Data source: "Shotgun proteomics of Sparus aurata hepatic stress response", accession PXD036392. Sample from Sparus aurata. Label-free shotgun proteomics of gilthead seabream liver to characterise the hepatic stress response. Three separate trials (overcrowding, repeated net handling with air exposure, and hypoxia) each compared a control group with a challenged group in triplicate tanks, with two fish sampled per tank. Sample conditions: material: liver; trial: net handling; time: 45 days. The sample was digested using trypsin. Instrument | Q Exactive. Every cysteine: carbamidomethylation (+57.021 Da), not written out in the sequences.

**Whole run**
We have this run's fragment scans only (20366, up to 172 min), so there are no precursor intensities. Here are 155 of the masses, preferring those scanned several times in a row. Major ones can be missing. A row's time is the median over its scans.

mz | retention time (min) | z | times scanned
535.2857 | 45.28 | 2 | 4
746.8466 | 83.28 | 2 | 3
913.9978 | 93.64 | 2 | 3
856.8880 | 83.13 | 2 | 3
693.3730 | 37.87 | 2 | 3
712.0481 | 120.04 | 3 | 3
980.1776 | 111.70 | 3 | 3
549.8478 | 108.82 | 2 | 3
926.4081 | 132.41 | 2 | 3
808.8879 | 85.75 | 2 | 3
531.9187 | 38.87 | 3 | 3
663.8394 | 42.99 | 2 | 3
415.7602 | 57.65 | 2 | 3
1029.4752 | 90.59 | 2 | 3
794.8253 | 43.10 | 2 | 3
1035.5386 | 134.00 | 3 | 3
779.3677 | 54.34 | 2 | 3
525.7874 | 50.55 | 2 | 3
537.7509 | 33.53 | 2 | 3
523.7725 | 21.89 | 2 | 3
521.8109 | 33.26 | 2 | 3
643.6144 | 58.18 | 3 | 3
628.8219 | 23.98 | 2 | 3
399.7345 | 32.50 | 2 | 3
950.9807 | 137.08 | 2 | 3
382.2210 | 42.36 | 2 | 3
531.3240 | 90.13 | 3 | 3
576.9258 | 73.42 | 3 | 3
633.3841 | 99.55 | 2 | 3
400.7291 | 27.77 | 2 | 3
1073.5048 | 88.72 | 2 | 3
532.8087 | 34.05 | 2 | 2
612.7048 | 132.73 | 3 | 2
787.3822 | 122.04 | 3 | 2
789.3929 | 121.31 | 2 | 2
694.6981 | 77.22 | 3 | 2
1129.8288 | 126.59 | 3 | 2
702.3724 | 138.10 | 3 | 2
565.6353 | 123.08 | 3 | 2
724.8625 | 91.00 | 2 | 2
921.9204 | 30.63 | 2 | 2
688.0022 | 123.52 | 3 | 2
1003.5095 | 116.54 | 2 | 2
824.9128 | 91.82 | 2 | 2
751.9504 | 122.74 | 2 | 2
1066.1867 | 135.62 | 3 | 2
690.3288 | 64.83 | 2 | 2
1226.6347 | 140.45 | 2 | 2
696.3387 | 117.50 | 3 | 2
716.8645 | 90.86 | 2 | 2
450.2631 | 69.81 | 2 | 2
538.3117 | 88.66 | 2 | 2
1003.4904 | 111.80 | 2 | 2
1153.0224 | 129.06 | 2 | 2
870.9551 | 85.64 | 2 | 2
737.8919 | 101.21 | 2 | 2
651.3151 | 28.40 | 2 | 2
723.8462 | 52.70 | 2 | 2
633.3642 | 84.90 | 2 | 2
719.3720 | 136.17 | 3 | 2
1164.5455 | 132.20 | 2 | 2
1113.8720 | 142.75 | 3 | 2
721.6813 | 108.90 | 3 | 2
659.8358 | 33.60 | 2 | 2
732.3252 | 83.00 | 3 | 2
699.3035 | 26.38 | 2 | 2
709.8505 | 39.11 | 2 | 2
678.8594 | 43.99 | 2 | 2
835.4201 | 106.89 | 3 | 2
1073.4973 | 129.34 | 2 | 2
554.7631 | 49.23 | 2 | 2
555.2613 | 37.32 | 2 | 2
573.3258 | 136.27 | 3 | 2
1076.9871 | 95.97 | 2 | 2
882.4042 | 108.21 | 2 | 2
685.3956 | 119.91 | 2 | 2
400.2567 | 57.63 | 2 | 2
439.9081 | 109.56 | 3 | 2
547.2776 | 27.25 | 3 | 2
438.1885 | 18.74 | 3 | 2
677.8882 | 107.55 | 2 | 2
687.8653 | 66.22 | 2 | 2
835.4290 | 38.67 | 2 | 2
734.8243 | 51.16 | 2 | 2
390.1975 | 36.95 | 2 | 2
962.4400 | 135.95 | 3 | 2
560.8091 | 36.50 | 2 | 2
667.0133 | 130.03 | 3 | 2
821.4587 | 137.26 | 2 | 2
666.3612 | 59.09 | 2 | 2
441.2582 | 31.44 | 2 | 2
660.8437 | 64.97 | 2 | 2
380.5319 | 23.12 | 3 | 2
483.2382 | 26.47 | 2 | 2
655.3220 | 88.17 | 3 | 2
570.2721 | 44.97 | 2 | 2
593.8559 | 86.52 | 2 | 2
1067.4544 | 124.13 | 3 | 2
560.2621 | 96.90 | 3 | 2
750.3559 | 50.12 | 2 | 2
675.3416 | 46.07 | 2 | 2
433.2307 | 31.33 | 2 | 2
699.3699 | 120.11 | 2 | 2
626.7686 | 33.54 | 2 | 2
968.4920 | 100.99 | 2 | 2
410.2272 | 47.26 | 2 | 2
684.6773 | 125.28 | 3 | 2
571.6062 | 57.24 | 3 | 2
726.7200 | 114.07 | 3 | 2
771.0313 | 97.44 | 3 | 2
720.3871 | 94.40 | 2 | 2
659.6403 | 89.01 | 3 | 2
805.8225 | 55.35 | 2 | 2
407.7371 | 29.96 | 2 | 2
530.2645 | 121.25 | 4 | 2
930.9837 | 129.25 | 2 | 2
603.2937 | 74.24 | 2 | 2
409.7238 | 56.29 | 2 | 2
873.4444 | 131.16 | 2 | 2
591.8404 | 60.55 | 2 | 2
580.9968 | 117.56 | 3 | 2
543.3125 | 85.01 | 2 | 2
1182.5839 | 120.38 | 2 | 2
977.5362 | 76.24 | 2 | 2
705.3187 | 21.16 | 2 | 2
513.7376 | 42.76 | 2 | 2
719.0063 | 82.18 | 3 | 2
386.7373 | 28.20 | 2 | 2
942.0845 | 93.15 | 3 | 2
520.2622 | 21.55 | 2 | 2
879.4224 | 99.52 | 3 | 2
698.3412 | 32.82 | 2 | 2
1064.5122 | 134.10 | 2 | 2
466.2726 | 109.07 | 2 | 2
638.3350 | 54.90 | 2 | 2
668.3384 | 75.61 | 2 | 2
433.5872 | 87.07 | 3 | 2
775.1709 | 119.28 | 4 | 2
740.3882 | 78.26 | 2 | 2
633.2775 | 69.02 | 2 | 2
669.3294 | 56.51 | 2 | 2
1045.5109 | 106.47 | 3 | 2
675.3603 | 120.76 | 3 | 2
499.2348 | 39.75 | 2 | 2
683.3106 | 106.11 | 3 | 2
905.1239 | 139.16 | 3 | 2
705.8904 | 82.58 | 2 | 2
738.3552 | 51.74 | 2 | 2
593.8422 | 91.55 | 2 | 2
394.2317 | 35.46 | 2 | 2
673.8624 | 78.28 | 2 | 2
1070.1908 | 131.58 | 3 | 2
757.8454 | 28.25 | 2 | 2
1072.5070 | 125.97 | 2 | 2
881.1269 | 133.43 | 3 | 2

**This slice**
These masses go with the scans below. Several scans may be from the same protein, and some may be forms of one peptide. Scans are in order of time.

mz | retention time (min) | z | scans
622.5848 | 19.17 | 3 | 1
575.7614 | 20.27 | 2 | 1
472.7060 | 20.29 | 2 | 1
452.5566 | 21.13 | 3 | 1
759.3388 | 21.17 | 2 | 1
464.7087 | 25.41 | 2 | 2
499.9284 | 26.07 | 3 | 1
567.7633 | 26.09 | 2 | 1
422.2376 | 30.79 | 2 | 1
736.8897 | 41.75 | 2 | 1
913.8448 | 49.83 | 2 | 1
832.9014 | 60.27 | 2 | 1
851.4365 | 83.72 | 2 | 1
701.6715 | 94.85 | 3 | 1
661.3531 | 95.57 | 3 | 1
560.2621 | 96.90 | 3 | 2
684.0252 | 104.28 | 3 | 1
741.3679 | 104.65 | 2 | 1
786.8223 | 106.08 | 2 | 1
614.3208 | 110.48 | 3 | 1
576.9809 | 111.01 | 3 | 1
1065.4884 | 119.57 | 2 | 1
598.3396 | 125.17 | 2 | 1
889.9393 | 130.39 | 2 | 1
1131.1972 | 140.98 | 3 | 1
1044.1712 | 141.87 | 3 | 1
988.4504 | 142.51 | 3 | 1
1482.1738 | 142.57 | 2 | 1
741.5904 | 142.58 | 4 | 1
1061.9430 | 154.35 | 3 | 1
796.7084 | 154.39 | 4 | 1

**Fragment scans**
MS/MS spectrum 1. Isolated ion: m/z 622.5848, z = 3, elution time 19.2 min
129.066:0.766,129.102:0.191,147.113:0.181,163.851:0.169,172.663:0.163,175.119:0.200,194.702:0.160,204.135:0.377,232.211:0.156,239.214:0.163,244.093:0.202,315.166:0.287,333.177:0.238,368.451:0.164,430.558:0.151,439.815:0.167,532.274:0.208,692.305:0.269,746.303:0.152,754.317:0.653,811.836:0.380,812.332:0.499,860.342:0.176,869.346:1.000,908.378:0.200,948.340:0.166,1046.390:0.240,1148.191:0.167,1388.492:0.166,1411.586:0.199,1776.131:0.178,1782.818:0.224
Fragment assignments:
* 129.066 = b2
* 129.102 = y1-H2O
* 147.113 = y1
* 204.135 = y2
* 244.093 = b3
* 315.166 = y3-H2O
* 333.177 = y3
* 532.274 = y5
* 692.305 = y6
* 754.317 = y13²⁺
* 811.836 = y14²⁺
* 812.332 = y14²⁺ iso1
* 860.342 = y15-H2O²⁺
* 869.346 = y15²⁺
* 908.378 = y8
* 1388.492 = b13-NH3
Rank 1: GADDGCRPESECAQEGK - very strong, 99%
From: Disintegrin and metalloproteinase domain-containing protein 10 (adam10a, A0A671Y6J8)

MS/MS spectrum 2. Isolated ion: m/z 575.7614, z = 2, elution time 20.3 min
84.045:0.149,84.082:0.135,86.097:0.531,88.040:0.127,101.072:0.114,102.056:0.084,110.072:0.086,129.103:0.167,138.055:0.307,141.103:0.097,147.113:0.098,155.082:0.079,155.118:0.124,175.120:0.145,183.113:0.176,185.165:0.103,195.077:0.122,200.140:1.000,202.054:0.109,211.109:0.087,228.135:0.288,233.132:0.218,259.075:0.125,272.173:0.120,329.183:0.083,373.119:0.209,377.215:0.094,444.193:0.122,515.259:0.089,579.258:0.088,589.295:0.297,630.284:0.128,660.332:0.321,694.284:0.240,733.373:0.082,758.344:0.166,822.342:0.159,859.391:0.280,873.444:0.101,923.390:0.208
Fragment assignments:
* 84.045 = imm E-H2O
* 86.097 = imm L/I
* 88.040 = imm D
* 101.072 = imm Q
* 102.056 = imm E
* 175.120 = y1
* 200.140 = a2
* 211.109 = b2-NH3
* 228.135 = b2
* 329.183 = b3
* 515.259 = y4-CH4SO
* 579.258 = y4
* 630.284 = y5-CH4SO
* 694.284 = y5
* 758.344 = y6-CH4SO
* 822.342 = y6
* 859.391 = y7-CH4SO
* 923.390 = y7
Rank 1: NLTQDEM(ox)QR - very strong, 99%
From: Eukaryotic translation initiation factor 3 subunit A (EIF3A, A0A671XTV4)

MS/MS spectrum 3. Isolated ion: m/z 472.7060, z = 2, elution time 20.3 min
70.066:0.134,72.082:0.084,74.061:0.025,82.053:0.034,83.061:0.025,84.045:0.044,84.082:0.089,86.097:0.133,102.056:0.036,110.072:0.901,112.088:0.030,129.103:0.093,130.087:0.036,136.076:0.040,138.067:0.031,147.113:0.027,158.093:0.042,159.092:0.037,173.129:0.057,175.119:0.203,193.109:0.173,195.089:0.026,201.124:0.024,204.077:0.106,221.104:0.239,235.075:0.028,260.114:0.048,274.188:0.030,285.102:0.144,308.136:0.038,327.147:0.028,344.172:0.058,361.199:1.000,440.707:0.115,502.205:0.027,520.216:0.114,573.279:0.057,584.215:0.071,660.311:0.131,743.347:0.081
Fragment assignments:
* 70.066 = imm P
* 110.072 = imm H
* 112.088 = imm R-NH3
* 158.093 = y1-NH3
* 159.092 = imm W
* 175.119 = y1
* 221.104 = b2-CH4SO
* 235.075 = internal M(ox)S
* 285.102 = b2
* 308.136 = b3-CH4SO
* 344.172 = y2-NH3
* 361.199 = y2
* 440.707 = parent-CH4SO²⁺
* 520.216 = b5-CH4SO
* 573.279 = y4
* 584.215 = b5
* 660.311 = y5
* 743.347 = y6-CH4SO
Rank 1: HM(ox)SPDWR - very strong, 99%
From: Uncharacterized protein (A0A671Y5V6)

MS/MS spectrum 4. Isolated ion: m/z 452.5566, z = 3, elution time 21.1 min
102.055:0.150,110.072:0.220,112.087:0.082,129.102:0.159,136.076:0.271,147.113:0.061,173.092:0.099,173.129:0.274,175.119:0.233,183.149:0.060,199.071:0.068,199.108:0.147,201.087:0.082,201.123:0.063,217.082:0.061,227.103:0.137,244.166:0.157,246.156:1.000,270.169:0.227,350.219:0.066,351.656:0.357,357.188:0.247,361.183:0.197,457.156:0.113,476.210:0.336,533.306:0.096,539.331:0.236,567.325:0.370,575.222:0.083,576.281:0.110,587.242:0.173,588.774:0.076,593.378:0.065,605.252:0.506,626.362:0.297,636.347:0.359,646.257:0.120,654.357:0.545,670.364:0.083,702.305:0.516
Fragment assignments:
* 102.055 = imm E
* 112.087 = imm R-NH3
* 173.092 = a2
* 173.129 = internal LS-CO
* 175.119 = y1
* 199.108 = internal PE-CO
* 201.087 = b2
* 201.123 = internal LS
* 227.103 = internal PE
* 246.156 = y2
* 351.656 = y6²⁺
* 357.188 = b3
* 361.183 = y3
* 457.156 = internal PEDD
* 476.210 = y4
* 539.331 = a5
* 567.325 = b5
* 587.242 = y5-H2O
* 605.252 = y5
* 626.362 = a6
* 636.347 = b6-H2O
* 654.357 = b6
* 702.305 = y6
Rank 1: AERPLSPEDDAR - very strong, 99%
From: Nuclear prelamin A recognition factor-like protein (CIAO3, A0A671YFW0)

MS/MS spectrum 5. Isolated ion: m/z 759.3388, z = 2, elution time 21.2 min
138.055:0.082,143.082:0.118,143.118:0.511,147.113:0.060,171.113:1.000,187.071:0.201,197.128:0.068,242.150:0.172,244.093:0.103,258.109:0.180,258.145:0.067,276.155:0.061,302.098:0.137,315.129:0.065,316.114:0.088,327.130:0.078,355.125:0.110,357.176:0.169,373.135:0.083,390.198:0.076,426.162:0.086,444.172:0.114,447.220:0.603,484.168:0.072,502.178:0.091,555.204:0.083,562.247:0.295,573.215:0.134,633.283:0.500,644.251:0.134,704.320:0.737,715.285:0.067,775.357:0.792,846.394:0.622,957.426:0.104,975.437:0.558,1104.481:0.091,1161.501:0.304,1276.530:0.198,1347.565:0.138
Fragment assignments:
* 143.082 = internal AA
* 143.118 = a2
* 147.113 = y1
* 171.113 = b2
* 187.071 = internal AD
* 242.150 = b3
* 244.093 = internal NE
* 258.109 = internal AAD
* 258.145 = y2-H2O
* 276.155 = y2
* 302.098 = internal DGE
* 315.129 = internal AADG
* 316.114 = internal GEE
* 357.176 = b4
* 373.135 = internal ADGE
* 390.198 = y3
* 447.220 = y4
* 562.247 = y5
* 633.283 = y6
* 704.320 = y7
* 775.357 = y8
* 846.394 = y9
* 957.426 = y10-H2O
* 975.437 = y10
* 1104.481 = y11
* 1161.501 = y12
* 1276.530 = y13
* 1347.565 = y14
Rank 1: VAADGEEAAAADGNEK - very strong, 99%
From: H/ACA ribonucleoprotein complex subunit 2 (NHP2, A0A671TMP1)

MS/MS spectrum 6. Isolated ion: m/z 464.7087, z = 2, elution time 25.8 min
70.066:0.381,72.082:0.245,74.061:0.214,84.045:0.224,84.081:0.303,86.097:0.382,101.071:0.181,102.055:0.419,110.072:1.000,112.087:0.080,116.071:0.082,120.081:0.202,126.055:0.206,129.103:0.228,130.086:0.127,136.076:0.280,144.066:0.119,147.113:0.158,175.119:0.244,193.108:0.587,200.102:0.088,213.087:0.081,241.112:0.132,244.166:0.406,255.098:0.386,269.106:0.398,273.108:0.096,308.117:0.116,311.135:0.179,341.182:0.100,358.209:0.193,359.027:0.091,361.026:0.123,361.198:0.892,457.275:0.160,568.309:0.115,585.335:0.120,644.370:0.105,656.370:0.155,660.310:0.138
Relative to scan 3, this peptide measures about 15.99 Da lighter. Recurring here: that scan's y1, y2 and y5. Shifted by that mass: that scan's b2 to 269.106.
Fragment assignments:
* 70.066 = imm P
* 110.072 = imm H
* 112.087 = imm R-NH3
* 175.119 = y1
* 241.112 = a2
* 269.106 = b2
* 361.198 = y2
* 660.310 = y5
Rank 1: HMSPDWR - strong, 85%
From: Uncharacterized protein (A0A671Y5V6)

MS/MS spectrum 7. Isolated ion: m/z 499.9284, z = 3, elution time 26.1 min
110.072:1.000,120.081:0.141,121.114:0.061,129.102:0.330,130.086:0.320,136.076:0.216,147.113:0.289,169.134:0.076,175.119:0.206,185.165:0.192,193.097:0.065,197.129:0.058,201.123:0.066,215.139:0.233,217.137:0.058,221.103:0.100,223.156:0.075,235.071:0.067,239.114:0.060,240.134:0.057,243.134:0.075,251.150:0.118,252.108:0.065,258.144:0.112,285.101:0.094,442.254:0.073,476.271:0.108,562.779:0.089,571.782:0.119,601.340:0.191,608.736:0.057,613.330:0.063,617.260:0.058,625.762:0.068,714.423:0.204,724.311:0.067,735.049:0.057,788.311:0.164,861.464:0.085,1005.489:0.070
Fragment assignments:
* 110.072 = imm H
* 129.102 = y1-H2O
* 130.086 = y1-NH3
* 136.076 = imm Y
* 147.113 = y1
* 201.123 = internal TV
* 215.139 = a2
* 221.103 = internal HT-H2O
* 223.156 = internal LH-CO
* 239.114 = internal HT
* 243.134 = b2
* 251.150 = internal LH
* 258.144 = y2-H2O
* 476.271 = y4
* 562.779 = y9-H2O²⁺
* 571.782 = y9²⁺
* 613.330 = y5
Rank 1: ELLHTQYHTVEK - very strong, 99%
From: Nuclear prelamin A recognition factor-like protein (CIAO3, A0A671YFW0)

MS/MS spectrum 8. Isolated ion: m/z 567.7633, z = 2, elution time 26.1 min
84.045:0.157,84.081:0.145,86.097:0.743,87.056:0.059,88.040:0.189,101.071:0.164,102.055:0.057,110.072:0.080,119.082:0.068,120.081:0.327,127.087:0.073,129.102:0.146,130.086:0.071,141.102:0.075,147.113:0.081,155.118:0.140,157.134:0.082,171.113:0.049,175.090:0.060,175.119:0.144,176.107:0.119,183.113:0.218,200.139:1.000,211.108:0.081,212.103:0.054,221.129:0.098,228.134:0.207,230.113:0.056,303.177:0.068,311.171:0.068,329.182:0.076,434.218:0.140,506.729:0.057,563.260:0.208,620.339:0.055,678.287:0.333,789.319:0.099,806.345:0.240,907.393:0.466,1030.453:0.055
Compared with scan 2, this peptide measures about 16.00 Da lighter. Recurring here: scan 2's b2, b3 and y1. Moved by the same mass: that scan's y4 to 563.260, y5 to 678.287, y6 to 806.345, y7 to 907.393.
Fragment assignments:
* 84.045 = imm E-H2O
* 86.097 = imm L/I
* 87.056 = a1
* 88.040 = imm D
* 101.071 = imm Q
* 102.055 = imm E
* 175.119 = y1
* 200.139 = a2
* 211.108 = b2-NH3
* 212.103 = internal TQ-H2O
* 228.134 = b2
* 230.113 = internal TQ
* 303.177 = y2
* 311.171 = b3-H2O
* 329.182 = b3
* 434.218 = y3
* 563.260 = y4
* 678.287 = y5
* 789.319 = y6-NH3
* 806.345 = y6
* 907.393 = y7
Rank 1: NLTQDEMQR - very strong, 99%
From: Eukaryotic translation initiation factor 3 subunit A (EIF3A, A0A671XTV4)

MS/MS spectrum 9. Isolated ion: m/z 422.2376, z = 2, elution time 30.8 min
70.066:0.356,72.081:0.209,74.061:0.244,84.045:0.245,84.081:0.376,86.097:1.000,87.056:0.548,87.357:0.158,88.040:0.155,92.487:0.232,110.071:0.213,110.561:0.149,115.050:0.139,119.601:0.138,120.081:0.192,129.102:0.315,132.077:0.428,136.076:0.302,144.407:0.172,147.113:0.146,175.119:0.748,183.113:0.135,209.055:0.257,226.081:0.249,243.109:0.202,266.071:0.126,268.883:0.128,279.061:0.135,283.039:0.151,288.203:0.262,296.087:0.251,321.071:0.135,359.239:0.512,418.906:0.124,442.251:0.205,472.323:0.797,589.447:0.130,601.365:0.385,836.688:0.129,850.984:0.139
Fragment assignments:
* 84.045 = imm E-H2O
* 86.097 = imm L/I
* 87.056 = a1
* 175.119 = y1
* 226.081 = b2-NH3
* 243.109 = b2
* 288.203 = y2
* 359.239 = y3
* 472.323 = y4
* 601.365 = y5
Rank 1: NQELALR - very strong, 99%
From: Glycerate kinase (GLYCTK, A0A671W8V3)

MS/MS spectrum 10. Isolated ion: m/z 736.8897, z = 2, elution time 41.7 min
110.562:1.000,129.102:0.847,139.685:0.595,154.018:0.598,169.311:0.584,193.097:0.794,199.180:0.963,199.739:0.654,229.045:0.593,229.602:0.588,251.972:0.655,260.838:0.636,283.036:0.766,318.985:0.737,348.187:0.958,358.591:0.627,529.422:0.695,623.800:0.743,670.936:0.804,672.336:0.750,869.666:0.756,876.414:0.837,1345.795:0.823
Fragment assignments:
* 129.102 = y1-H2O
* 348.187 = y3
Rank 1: KPAPKTANETSNSK - weak, 60%
From: Nucleolysin TIAR (LOC115592543, A0A671W0B9), if the peptide is right

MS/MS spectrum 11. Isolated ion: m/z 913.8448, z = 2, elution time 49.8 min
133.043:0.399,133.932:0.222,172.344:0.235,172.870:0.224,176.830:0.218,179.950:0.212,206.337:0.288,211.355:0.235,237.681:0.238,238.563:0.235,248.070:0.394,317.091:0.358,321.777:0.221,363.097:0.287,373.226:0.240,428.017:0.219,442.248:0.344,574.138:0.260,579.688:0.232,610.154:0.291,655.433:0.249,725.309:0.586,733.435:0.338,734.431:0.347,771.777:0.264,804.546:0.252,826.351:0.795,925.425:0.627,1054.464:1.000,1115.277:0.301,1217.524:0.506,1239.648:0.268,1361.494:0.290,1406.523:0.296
Fragment assignments:
* 133.043 = imm C(cam)
* 248.070 = b2
* 363.097 = internal CSD
* 610.154 = b5
* 725.309 = y6
* 826.351 = y7
* 925.425 = y8
* 1054.464 = y9
* 1217.524 = y10
Rank 1: SCCSDYEVTCGMTTR - strong, 90%
From: Vitronectin a (VTN, A0A671XL13)

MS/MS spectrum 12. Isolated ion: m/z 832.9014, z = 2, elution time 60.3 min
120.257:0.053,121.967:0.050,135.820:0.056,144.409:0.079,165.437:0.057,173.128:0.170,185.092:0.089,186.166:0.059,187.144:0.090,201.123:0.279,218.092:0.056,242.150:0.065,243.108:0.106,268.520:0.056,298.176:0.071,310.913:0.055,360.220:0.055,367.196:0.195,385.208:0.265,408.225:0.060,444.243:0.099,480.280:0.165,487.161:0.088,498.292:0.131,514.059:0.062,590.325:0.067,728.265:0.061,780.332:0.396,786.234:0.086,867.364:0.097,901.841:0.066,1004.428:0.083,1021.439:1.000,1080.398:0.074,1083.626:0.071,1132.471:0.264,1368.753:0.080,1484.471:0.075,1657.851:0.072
Fragment assignments:
* 173.128 = a2
* 185.092 = internal SP
* 201.123 = b2
* 242.150 = internal LQ
* 385.208 = b4-H2O
* 444.243 = internal TTLQ
* 487.161 = internal PCND
* 498.292 = b5-H2O
* 780.332 = y6
* 867.364 = y7
* 1004.428 = y9-NH3
* 1021.439 = y9
* 1132.471 = y10-NH3
Rank 1: TVTTLQPGSPCNDFK - strong, 90%
From: Disintegrin and metalloproteinase domain-containing protein 10 (adam10a, A0A671Y6J8)

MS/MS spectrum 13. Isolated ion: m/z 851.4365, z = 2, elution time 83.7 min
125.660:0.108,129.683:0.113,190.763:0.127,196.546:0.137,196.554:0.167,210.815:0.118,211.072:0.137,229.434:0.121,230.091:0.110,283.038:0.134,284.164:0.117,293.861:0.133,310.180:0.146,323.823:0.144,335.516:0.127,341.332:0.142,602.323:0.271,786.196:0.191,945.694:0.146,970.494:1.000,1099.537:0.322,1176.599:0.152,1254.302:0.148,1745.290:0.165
Fragment assignments:
* 602.323 = y5
* 970.494 = y9
* 1099.537 = y10
Rank 1: SSLTTLEPVGDIQEGR - weak, 60%
From: C3/C5 convertase (LOC115594248, A0A671VIF6), if the peptide is right

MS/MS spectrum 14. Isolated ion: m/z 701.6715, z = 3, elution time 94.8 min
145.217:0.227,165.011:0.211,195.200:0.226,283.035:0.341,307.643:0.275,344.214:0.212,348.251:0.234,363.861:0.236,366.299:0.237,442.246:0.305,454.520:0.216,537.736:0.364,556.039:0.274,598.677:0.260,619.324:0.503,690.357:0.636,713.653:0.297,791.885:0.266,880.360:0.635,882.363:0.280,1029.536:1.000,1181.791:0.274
Fragment assignments:
* 537.736 = b9²⁺
* 619.324 = y5
* 690.357 = y6
* 880.360 = b7
* 1029.536 = y9
Rank 1: FACSREEPPPELAAEMLR - weak, 60%
From: Glycerate kinase (GLYCTK, A0A671W8V3), if the peptide is right

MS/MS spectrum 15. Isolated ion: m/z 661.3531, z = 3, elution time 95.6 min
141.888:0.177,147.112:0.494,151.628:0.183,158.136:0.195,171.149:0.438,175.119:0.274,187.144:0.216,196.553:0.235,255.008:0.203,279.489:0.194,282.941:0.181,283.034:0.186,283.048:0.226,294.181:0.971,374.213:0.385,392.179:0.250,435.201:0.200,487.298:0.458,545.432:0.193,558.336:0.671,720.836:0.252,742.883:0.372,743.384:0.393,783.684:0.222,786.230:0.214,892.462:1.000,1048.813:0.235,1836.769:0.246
Fragment assignments: -
Rank 1: not identified

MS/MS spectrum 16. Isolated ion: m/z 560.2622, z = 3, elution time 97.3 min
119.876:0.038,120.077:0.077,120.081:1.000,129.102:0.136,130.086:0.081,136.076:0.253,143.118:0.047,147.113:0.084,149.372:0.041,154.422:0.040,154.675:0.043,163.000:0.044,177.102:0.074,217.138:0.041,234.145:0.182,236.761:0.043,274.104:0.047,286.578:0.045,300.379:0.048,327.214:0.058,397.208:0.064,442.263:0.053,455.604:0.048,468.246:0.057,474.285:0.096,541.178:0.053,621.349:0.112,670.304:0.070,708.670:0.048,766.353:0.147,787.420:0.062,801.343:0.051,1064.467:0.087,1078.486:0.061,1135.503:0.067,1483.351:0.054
Fragment assignments:
* 120.081 = imm F
* 129.102 = y1-H2O
* 130.086 = y1-NH3
* 136.076 = imm Y
* 147.113 = y1
* 177.102 = a2
* 234.145 = y2
* 274.104 = internal SDA
* 327.214 = internal GIR
* 397.208 = y3
* 468.246 = y4
* 474.285 = b4
* 621.349 = b5
* 670.304 = y6
* 766.353 = y13²⁺
* 801.343 = y7
* 1078.486 = b9-H2O
Rank 1: FGIRFPCMSDAYSK - very strong, 99%
From: Purine nucleoside phosphorylase (pnp4b, A0A671UJG9)

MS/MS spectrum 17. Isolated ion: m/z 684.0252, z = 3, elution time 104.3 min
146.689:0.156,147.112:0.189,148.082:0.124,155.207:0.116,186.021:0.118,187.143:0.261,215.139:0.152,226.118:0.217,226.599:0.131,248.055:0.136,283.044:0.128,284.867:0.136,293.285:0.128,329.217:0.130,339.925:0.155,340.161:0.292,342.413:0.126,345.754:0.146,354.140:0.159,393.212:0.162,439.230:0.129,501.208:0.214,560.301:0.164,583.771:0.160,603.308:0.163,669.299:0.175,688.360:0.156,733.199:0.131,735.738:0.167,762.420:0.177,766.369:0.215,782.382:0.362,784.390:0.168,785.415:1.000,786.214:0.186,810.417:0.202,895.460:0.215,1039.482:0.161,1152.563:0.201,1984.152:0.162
Fragment assignments:
* 147.112 = y1
* 226.118 = internal PQ
* 340.161 = internal PQN
* 354.140 = b3
* 393.212 = y7²⁺
* 439.230 = b8-H2O²⁺
* 501.208 = b4
* 560.301 = y5
* 669.299 = b6
* 688.360 = y6
* 782.382 = b7
* 785.415 = y7
* 895.460 = b8
* 1152.563 = b11
Rank 1: SEHFPALLEAGLPQNVAEK - very strong, 99%
From: a variant or close relative of Synaptotagmin binding, cytoplasmic RNA interacting protein, like (SYNCRIP, A0A671YXQ6)

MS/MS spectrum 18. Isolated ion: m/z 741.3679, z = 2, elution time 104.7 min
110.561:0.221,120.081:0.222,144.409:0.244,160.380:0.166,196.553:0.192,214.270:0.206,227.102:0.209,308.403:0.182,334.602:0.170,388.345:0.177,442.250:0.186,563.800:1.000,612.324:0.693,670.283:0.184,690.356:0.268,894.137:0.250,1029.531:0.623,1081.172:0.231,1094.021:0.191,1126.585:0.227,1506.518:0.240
Fragment assignments:
* 227.102 = internal EP
* 563.800 = y10²⁺
* 612.324 = y11²⁺
* 690.356 = y6
* 1029.531 = y9
* 1126.585 = y10
Rank 1: EEPPPELAAEMLR - strong, 90%
From: Glycerate kinase (GLYCTK, A0A671W8V3)

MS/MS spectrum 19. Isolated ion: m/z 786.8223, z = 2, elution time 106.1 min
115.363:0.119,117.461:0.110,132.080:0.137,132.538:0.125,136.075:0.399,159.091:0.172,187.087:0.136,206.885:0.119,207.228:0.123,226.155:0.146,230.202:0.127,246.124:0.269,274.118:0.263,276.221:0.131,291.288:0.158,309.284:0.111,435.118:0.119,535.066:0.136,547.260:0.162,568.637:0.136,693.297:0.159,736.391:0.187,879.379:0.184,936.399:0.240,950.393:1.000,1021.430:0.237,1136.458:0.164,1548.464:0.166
Fragment assignments:
* 136.075 = imm Y
* 159.091 = imm W
* 246.124 = a2
* 274.118 = b2
* 950.393 = y7
* 1021.430 = y8
* 1136.458 = y9
Rank 1: SWYDAPCSMNWR - strong, 90%
From: CD209 antigen-like protein C (LOC115577058, A0A671TGU2)

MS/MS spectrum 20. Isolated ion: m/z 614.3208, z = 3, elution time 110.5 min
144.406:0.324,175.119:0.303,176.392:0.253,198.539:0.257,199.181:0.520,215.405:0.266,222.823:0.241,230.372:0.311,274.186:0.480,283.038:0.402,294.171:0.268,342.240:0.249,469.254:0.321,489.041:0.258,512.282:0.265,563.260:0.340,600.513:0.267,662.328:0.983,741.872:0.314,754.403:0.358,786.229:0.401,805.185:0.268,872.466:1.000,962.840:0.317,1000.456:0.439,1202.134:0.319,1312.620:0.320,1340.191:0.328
Fragment assignments:
* 175.119 = y1
* 274.186 = y2
* 469.254 = b4
* 563.260 = y4
* 662.328 = y5
* 754.403 = b6
* 872.466 = y7
Rank 1: AFIHWVSQPLVCEVR - very strong, 99%
From: Glutamine--tRNA ligase (QARS1, A0A671WX03)

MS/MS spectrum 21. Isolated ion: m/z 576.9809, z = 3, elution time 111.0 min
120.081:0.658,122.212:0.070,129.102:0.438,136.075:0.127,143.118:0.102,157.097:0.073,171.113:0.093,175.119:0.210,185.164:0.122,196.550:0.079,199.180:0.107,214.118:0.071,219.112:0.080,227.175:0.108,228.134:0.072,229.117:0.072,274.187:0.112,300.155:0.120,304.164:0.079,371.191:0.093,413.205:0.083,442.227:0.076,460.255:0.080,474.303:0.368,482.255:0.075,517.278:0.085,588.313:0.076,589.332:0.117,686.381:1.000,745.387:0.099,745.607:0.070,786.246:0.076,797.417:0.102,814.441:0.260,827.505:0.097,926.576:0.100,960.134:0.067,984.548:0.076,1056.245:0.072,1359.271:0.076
Fragment assignments:
* 120.081 = imm F
* 129.102 = a2
* 143.118 = internal AV-CO
* 157.097 = b2
* 171.113 = internal AV
* 175.119 = y1
* 214.118 = internal AAA
* 219.112 = internal FA
* 228.134 = internal VQ
* 229.117 = internal VE
* 274.187 = y2
* 300.155 = internal AVE
* 304.164 = b3
* 371.191 = internal AAVE
* 413.205 = internal PDTV
* 474.303 = y4
* 517.278 = b6
* 589.332 = y5
* 686.381 = y6
* 745.387 = b8
* 797.417 = y7-NH3
* 814.441 = y7
* 984.548 = y9
Rank 1: GVFAAAVEAVQPDTVVR - very strong, 99%
From: Glycerate kinase (GLYCTK, A0A671W8V3)

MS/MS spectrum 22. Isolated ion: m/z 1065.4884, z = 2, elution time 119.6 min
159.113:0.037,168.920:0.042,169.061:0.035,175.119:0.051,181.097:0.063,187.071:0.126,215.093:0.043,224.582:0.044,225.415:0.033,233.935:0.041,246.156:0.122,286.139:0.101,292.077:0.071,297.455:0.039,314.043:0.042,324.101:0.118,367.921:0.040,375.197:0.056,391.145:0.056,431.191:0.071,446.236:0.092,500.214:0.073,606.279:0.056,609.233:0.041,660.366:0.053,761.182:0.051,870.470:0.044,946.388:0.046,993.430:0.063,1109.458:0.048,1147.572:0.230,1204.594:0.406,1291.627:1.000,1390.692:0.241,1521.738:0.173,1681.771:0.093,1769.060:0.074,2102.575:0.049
Fragment assignments:
* 169.061 = b2-H2O
* 175.119 = y1
* 187.071 = b2
* 246.156 = y2
* 286.139 = b3
* 292.077 = internal CM
* 324.101 = internal YC
* 375.197 = y3
* 391.145 = internal CMV
* 431.191 = b4-H2O
* 446.236 = y4
* 609.233 = b5
* 660.366 = y6
* 1147.572 = y10
* 1204.594 = y11
* 1291.627 = y12
* 1390.692 = y13
* 1521.738 = y14
* 1681.771 = y15
Rank 1: EGVYCMVSGPNFETIAEAR - very strong, 99%
From: Purine nucleoside phosphorylase (pnp4b, A0A671UJG9)

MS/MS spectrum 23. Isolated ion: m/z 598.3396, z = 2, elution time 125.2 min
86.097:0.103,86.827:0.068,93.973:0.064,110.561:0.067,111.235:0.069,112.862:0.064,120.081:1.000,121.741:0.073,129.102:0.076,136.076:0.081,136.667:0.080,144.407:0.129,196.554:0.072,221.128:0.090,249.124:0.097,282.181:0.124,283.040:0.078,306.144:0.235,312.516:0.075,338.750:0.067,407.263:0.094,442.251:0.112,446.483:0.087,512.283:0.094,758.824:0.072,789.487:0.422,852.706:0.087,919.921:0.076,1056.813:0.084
Fragment assignments:
* 86.097 = imm L/I
* 120.081 = imm F
* 129.102 = y1-H2O
* 221.128 = internal FT-CO
* 249.124 = internal FT
* 282.181 = internal PLA
* 306.144 = b3
* 407.263 = y3
* 789.487 = y7
Rank 1: TGFTPLATFLK - strong, 90%
From: Serpin peptidase inhibitor, clade A (alpha-1 antiproteinase, antitrypsin), member 1 (SERPINA4, A0A671VHN9)

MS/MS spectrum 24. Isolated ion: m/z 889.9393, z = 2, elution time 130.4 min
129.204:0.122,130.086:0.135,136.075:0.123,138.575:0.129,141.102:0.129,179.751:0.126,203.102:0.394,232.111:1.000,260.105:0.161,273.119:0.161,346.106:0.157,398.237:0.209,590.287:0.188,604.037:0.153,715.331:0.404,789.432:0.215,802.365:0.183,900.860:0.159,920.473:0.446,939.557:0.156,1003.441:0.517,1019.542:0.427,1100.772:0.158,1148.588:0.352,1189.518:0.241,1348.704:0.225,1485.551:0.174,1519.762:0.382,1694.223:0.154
Fragment assignments:
* 130.086 = y1-NH3
* 232.111 = a2
* 260.105 = b2
* 789.432 = y7
* 920.473 = y8
* 1019.542 = y9
* 1148.588 = y10
* 1348.704 = y12
* 1519.762 = y14
Rank 1: CVGNSLEVMESLEALK - strong, 90%
From: Thymidine phosphorylase (TYMP, A0A671W724)
Apparently also in the isolation window: DM(ox)TLLWGSGSPPCWR (2+, m/z 889.90): b5 590.287, y5 715.331, y6 802.365, y9 1003.441, y10 1189.518

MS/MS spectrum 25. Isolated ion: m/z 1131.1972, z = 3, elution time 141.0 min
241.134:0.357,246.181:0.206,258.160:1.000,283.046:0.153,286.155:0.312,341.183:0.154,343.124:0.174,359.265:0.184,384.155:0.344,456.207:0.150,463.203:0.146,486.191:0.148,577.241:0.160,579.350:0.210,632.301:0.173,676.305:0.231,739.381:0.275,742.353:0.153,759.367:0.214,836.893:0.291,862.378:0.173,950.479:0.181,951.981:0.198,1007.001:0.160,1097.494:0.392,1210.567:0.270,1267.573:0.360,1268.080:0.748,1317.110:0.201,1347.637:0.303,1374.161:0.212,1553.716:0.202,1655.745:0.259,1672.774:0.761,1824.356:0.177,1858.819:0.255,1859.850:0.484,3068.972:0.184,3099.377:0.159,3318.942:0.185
Fragment assignments:
* 246.181 = y2
* 258.160 = a2
* 286.155 = b2
* 359.265 = y3
* 463.203 = internal PNNH
* 579.350 = y5
* 739.381 = y6
* 759.367 = b7
* 836.893 = y14²⁺
* 1097.494 = y9
* 1210.567 = y10
* 1267.573 = y22²⁺
* 1268.080 = y22²⁺ iso1
* 1317.110 = y23²⁺
* 1347.637 = y11
* 1553.716 = y28²⁺
* 1655.745 = y14-NH3
* 1672.774 = y14
Rank 1: WVDGTSLVGGFWEVGEPNNHINEDCGYIVK - strong, 90%
From: CD209 antigen-like protein C (LOC115577058, A0A671TGU2)

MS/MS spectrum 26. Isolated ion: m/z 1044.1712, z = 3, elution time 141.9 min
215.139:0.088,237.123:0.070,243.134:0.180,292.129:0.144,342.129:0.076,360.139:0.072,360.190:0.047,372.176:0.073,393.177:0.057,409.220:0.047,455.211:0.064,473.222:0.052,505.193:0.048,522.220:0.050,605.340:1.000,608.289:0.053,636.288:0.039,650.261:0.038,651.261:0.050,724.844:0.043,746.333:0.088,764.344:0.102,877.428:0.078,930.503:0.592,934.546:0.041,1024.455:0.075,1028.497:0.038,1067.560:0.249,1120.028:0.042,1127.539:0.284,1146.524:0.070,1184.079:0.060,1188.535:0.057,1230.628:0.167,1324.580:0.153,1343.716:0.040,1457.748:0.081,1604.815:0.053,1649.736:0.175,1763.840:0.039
Fragment assignments:
* 215.139 = a2
* 243.134 = b2
* 292.129 = internal YQ
* 342.129 = internal EET-H2O
* 360.139 = internal EET
* 372.176 = b3
* 393.177 = internal TYQ
* 409.220 = y3
* 455.211 = b4-H2O
* 473.222 = b4
* 522.220 = internal ETYQ
* 605.340 = y5
* 608.289 = a5
* 636.288 = b5
* 650.261 = internal PTCSGF
* 746.333 = b6-H2O
* 764.344 = b6
* 877.428 = b7
* 930.503 = y8
* 1028.497 = y17²⁺
* 1067.560 = y9
* 1127.539 = y19²⁺
* 1184.079 = y20²⁺
* 1230.628 = y10
* 1343.716 = y11
* 1457.748 = y12
* 1604.815 = y13
Rank 1: IEETYQLPTCSGFFNIYHPLDPVAYR - very strong, 99%
From: SEC23 interacting protein (SEC23IP, A0A671XRP5)

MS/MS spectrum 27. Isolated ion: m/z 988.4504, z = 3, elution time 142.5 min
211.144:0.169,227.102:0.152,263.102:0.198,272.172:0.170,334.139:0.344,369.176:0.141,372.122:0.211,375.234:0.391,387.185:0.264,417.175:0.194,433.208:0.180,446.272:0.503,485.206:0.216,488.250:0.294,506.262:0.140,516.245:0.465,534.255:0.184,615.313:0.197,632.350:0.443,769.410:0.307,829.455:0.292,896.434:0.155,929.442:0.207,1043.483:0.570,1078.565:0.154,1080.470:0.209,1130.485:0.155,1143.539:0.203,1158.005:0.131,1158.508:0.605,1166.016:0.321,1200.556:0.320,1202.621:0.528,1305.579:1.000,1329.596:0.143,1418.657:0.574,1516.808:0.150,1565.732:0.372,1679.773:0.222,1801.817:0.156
Fragment assignments:
* 263.102 = internal DF
* 334.139 = internal ADF
* 369.176 = b4-H2O
* 375.234 = y3
* 387.185 = b4
* 433.208 = internal VADF
* 446.272 = y4
* 506.262 = a5
* 516.245 = b5-H2O
* 534.255 = b5
* 615.313 = b6-H2O
* 632.350 = y5
* 769.410 = y6
* 929.442 = y7
* 1043.483 = y8
* 1158.508 = y9
* 1166.016 = y20²⁺
* 1305.579 = y10
* 1418.657 = y11
* 1565.732 = y12
* 1679.773 = y13
Rank 1: TVADFVATGGSDYNFLFDNCHWASIR - very strong, 99%
From: Uncharacterized protein (A0A671Y5V6)

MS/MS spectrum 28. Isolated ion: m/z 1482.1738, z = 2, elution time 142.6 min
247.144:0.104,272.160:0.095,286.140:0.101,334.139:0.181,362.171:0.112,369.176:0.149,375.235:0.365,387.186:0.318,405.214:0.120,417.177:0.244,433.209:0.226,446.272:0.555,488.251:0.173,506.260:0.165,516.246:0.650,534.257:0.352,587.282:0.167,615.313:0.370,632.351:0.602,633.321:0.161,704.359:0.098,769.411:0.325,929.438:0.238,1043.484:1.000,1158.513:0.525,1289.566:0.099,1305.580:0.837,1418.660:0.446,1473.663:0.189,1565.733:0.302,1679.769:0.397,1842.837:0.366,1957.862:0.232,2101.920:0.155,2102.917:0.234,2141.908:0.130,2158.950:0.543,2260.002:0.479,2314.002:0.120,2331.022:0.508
Same neutral mass as scan 27, in a different charge state and at about the same time. The peaks in common include that scan's y6, y7, y8, y9, y10, y11, y12 and y13.
Fragment assignments:
* 247.144 = internal FV
* 272.160 = b3
* 286.140 = internal VAD
* 334.139 = internal ADF
* 362.171 = internal DFV
* 369.176 = b4-H2O
* 375.235 = y3
* 387.186 = b4
* 433.209 = internal VADF
* 446.272 = y4
* 506.260 = a5
* 516.246 = b5-H2O
* 534.257 = b5
* 615.313 = b6-H2O
* 632.351 = y5
* 633.321 = b6
* 704.359 = b7
* 769.411 = y6
* 929.438 = y7
* 1043.484 = y8
* 1158.513 = y9
* 1305.580 = y10
* 1418.660 = y11
* 1473.663 = parent-NH3²⁺
* 1565.733 = y12
* 1679.769 = y13
* 1842.837 = y14
* 1957.862 = y15
* 2101.920 = y17
* 2102.917 = y17 iso1
* 2141.908 = y18-NH3
* 2158.950 = y18
* 2260.002 = y19
* 2314.002 = b21-H2O
* 2331.022 = y20
Rank 1: TVADFVATGGSDYNFLFDNCHWASIR - very strong, 99%
From: Uncharacterized protein (A0A671Y5V6)

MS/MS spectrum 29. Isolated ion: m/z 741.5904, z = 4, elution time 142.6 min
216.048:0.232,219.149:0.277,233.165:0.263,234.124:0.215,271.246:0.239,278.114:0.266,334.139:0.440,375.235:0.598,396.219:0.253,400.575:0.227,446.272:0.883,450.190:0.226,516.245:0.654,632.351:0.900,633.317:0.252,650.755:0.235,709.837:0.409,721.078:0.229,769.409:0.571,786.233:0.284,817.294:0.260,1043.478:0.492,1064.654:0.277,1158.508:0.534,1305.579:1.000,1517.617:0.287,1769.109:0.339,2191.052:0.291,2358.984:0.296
The same neutral mass as scan 28, at another charge and at about the same time. The peaks in common include that scan's y3, y4, y5, y6, y8, y9 and y10.
Fragment assignments:
* 278.114 = internal YN
* 334.139 = internal ADF
* 375.235 = y3
* 446.272 = y4
* 516.245 = b5-H2O
* 632.351 = y5
* 709.837 = y11²⁺
* 769.409 = y6
* 1043.478 = y8
* 1158.508 = y9
* 1305.579 = y10
Rank 1: TVADFVATGGSDYNFLFDNCHWASIR - strong, 90%
From: Uncharacterized protein (A0A671Y5V6)

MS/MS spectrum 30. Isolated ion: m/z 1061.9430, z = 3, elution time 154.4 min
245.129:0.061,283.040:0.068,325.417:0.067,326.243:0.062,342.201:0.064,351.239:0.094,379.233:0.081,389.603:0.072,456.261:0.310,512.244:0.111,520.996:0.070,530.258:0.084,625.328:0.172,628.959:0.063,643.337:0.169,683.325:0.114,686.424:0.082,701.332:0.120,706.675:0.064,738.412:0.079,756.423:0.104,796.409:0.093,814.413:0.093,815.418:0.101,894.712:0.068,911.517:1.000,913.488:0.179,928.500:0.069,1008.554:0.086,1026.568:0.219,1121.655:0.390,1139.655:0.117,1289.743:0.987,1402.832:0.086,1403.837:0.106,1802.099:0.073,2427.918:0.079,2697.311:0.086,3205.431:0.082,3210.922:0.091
Fragment assignments:
* 326.243 = internal LLV
* 342.201 = internal DLL
* 379.233 = internal LPAP
* 456.261 = y8²⁺
* 683.325 = b6-H2O
* 701.332 = b6
* 796.409 = b7-H2O
* 814.413 = b7
* 911.517 = y8
* 1008.554 = b9-H2O
* 1026.568 = b9
* 1121.655 = y10
* 1139.655 = b10
* 1289.743 = y12
* 1402.832 = y13
* 1403.837 = y13 iso1
Rank 1: LTEEDLLLVLISGGGSALLPAPIPPISLQEK - strong, 90%
From: Glycerate kinase (GLYCTK, A0A671W8V3)

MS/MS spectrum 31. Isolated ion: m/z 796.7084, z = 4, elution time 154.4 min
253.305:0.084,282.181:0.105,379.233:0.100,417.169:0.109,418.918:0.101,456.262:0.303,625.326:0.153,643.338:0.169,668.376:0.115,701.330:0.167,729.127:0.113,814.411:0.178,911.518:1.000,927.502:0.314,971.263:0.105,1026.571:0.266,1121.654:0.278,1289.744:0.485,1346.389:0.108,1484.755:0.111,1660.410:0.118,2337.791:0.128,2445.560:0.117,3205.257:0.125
The same neutral mass as scan 30, at another charge and at about the same time. The peaks in common include that scan's b6, b7, b9, y8, y8²⁺, y10 and y12.
Fragment assignments:
* 282.181 = internal LPA
* 379.233 = internal LPAP
* 456.262 = y8²⁺
* 701.330 = b6
* 814.411 = b7
* 911.518 = y8
* 927.502 = b8
* 1026.571 = b9
* 1121.654 = y10
* 1289.744 = y12
Rank 1: LTEEDLLLVLISGGGSALLPAPIPPISLQEK - weak, 60%
From: Glycerate kinase (GLYCTK, A0A671W8V3), if the peptide is right

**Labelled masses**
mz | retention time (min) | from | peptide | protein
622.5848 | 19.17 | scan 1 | GADDGCRPESECAQEGK | adam10a
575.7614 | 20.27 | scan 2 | NLTQDEM(ox)QR | EIF3A
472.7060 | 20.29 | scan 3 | HM(ox)SPDWR | Uncharacterized protein (A0A671Y5V6)
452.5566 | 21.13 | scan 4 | AERPLSPEDDAR | CIAO3
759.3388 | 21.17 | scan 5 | VAADGEEAAAADGNEK | NHP2
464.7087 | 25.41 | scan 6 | HMSPDWR | Uncharacterized protein (A0A671Y5V6)
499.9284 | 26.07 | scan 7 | ELLHTQYHTVEK | CIAO3
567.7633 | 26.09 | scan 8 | NLTQDEMQR | EIF3A
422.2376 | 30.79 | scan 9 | NQELALR | GLYCTK
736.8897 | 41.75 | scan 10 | KPAPKTANETSNSK (uncertain) | Nucleolysin TIAR (A0A671W0B9), if the peptide is right
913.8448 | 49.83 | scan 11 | SCCSDYEVTCGMTTR | VTN
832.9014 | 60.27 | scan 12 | TVTTLQPGSPCNDFK | adam10a
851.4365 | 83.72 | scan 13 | SSLTTLEPVGDIQEGR (uncertain) | C3/C5 convertase (A0A671VIF6), if the peptide is right
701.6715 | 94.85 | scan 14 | FACSREEPPPELAAEMLR (uncertain) | GLYCTK, if the peptide is right
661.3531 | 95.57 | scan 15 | unlabelled | -
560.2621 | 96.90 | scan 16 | FGIRFPCMSDAYSK | pnp4b
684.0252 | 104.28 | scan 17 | SEHFPALLEAGLPQNVAEK | a variant or close relative of SYNCRIP
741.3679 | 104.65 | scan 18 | EEPPPELAAEMLR | GLYCTK
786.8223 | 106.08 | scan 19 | SWYDAPCSMNWR | CD209 antigen-like protein C (A0A671TGU2)
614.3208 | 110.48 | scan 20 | AFIHWVSQPLVCEVR | QARS1
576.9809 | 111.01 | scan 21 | GVFAAAVEAVQPDTVVR | GLYCTK
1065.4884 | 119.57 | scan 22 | EGVYCMVSGPNFETIAEAR | pnp4b
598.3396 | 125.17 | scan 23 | TGFTPLATFLK | SERPINA4
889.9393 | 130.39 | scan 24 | CVGNSLEVMESLEALK | TYMP
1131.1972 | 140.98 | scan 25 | WVDGTSLVGGFWEVGEPNNHINEDCGYIVK | CD209 antigen-like protein C (A0A671TGU2)
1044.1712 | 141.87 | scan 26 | IEETYQLPTCSGFFNIYHPLDPVAYR | SEC23IP
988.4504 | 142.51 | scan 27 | TVADFVATGGSDYNFLFDNCHWASIR | Uncharacterized protein (A0A671Y5V6)
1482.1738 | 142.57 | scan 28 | TVADFVATGGSDYNFLFDNCHWASIR | Uncharacterized protein (A0A671Y5V6)
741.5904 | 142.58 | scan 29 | TVADFVATGGSDYNFLFDNCHWASIR | Uncharacterized protein (A0A671Y5V6)
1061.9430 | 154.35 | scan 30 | LTEEDLLLVLISGGGSALLPAPIPPISLQEK | GLYCTK
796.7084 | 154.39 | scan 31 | LTEEDLLLVLISGGGSALLPAPIPPISLQEK (uncertain) | GLYCTK, if the peptide is right

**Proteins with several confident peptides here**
- Scans 1 and 12: 2 peptides of Disintegrin and metalloproteinase domain-containing protein 10 (adam10a, A0A671Y6J8). These scans cover residues 537-553 and 644-658 of its 774 residues.
- Scans 3, 6, 27, 28 and 29: 2 peptides of Uncharacterized protein (A0A671Y5V6). These scans cover residues 83-89 and 101-126 of its 130 residues.
- Scans 4 and 7: 2 peptides of Nuclear prelamin A recognition factor-like protein (CIAO3, A0A671YFW0). These scans cover residues 426-437 and 456-467 of its 476 residues.
- Scans 9, 18, 21 and 30: 4 peptides of Glycerate kinase (GLYCTK, A0A671W8V3). These scans cover residues 37-53, 160-190, 356-368 and 419-425 of its 524 residues. Scans 14 and 31 may belong here too.
- Scans 16 and 22: 2 peptides of Purine nucleoside phosphorylase (pnp4b, A0A671UJG9). These scans cover residues 156-169 and 190-208 of its 291 residues.
- Scans 19 and 25: 2 peptides of CD209 antigen-like protein C (LOC115577058, A0A671TGU2). These scans cover residues 226-255 and 266-277 of its 294 residues.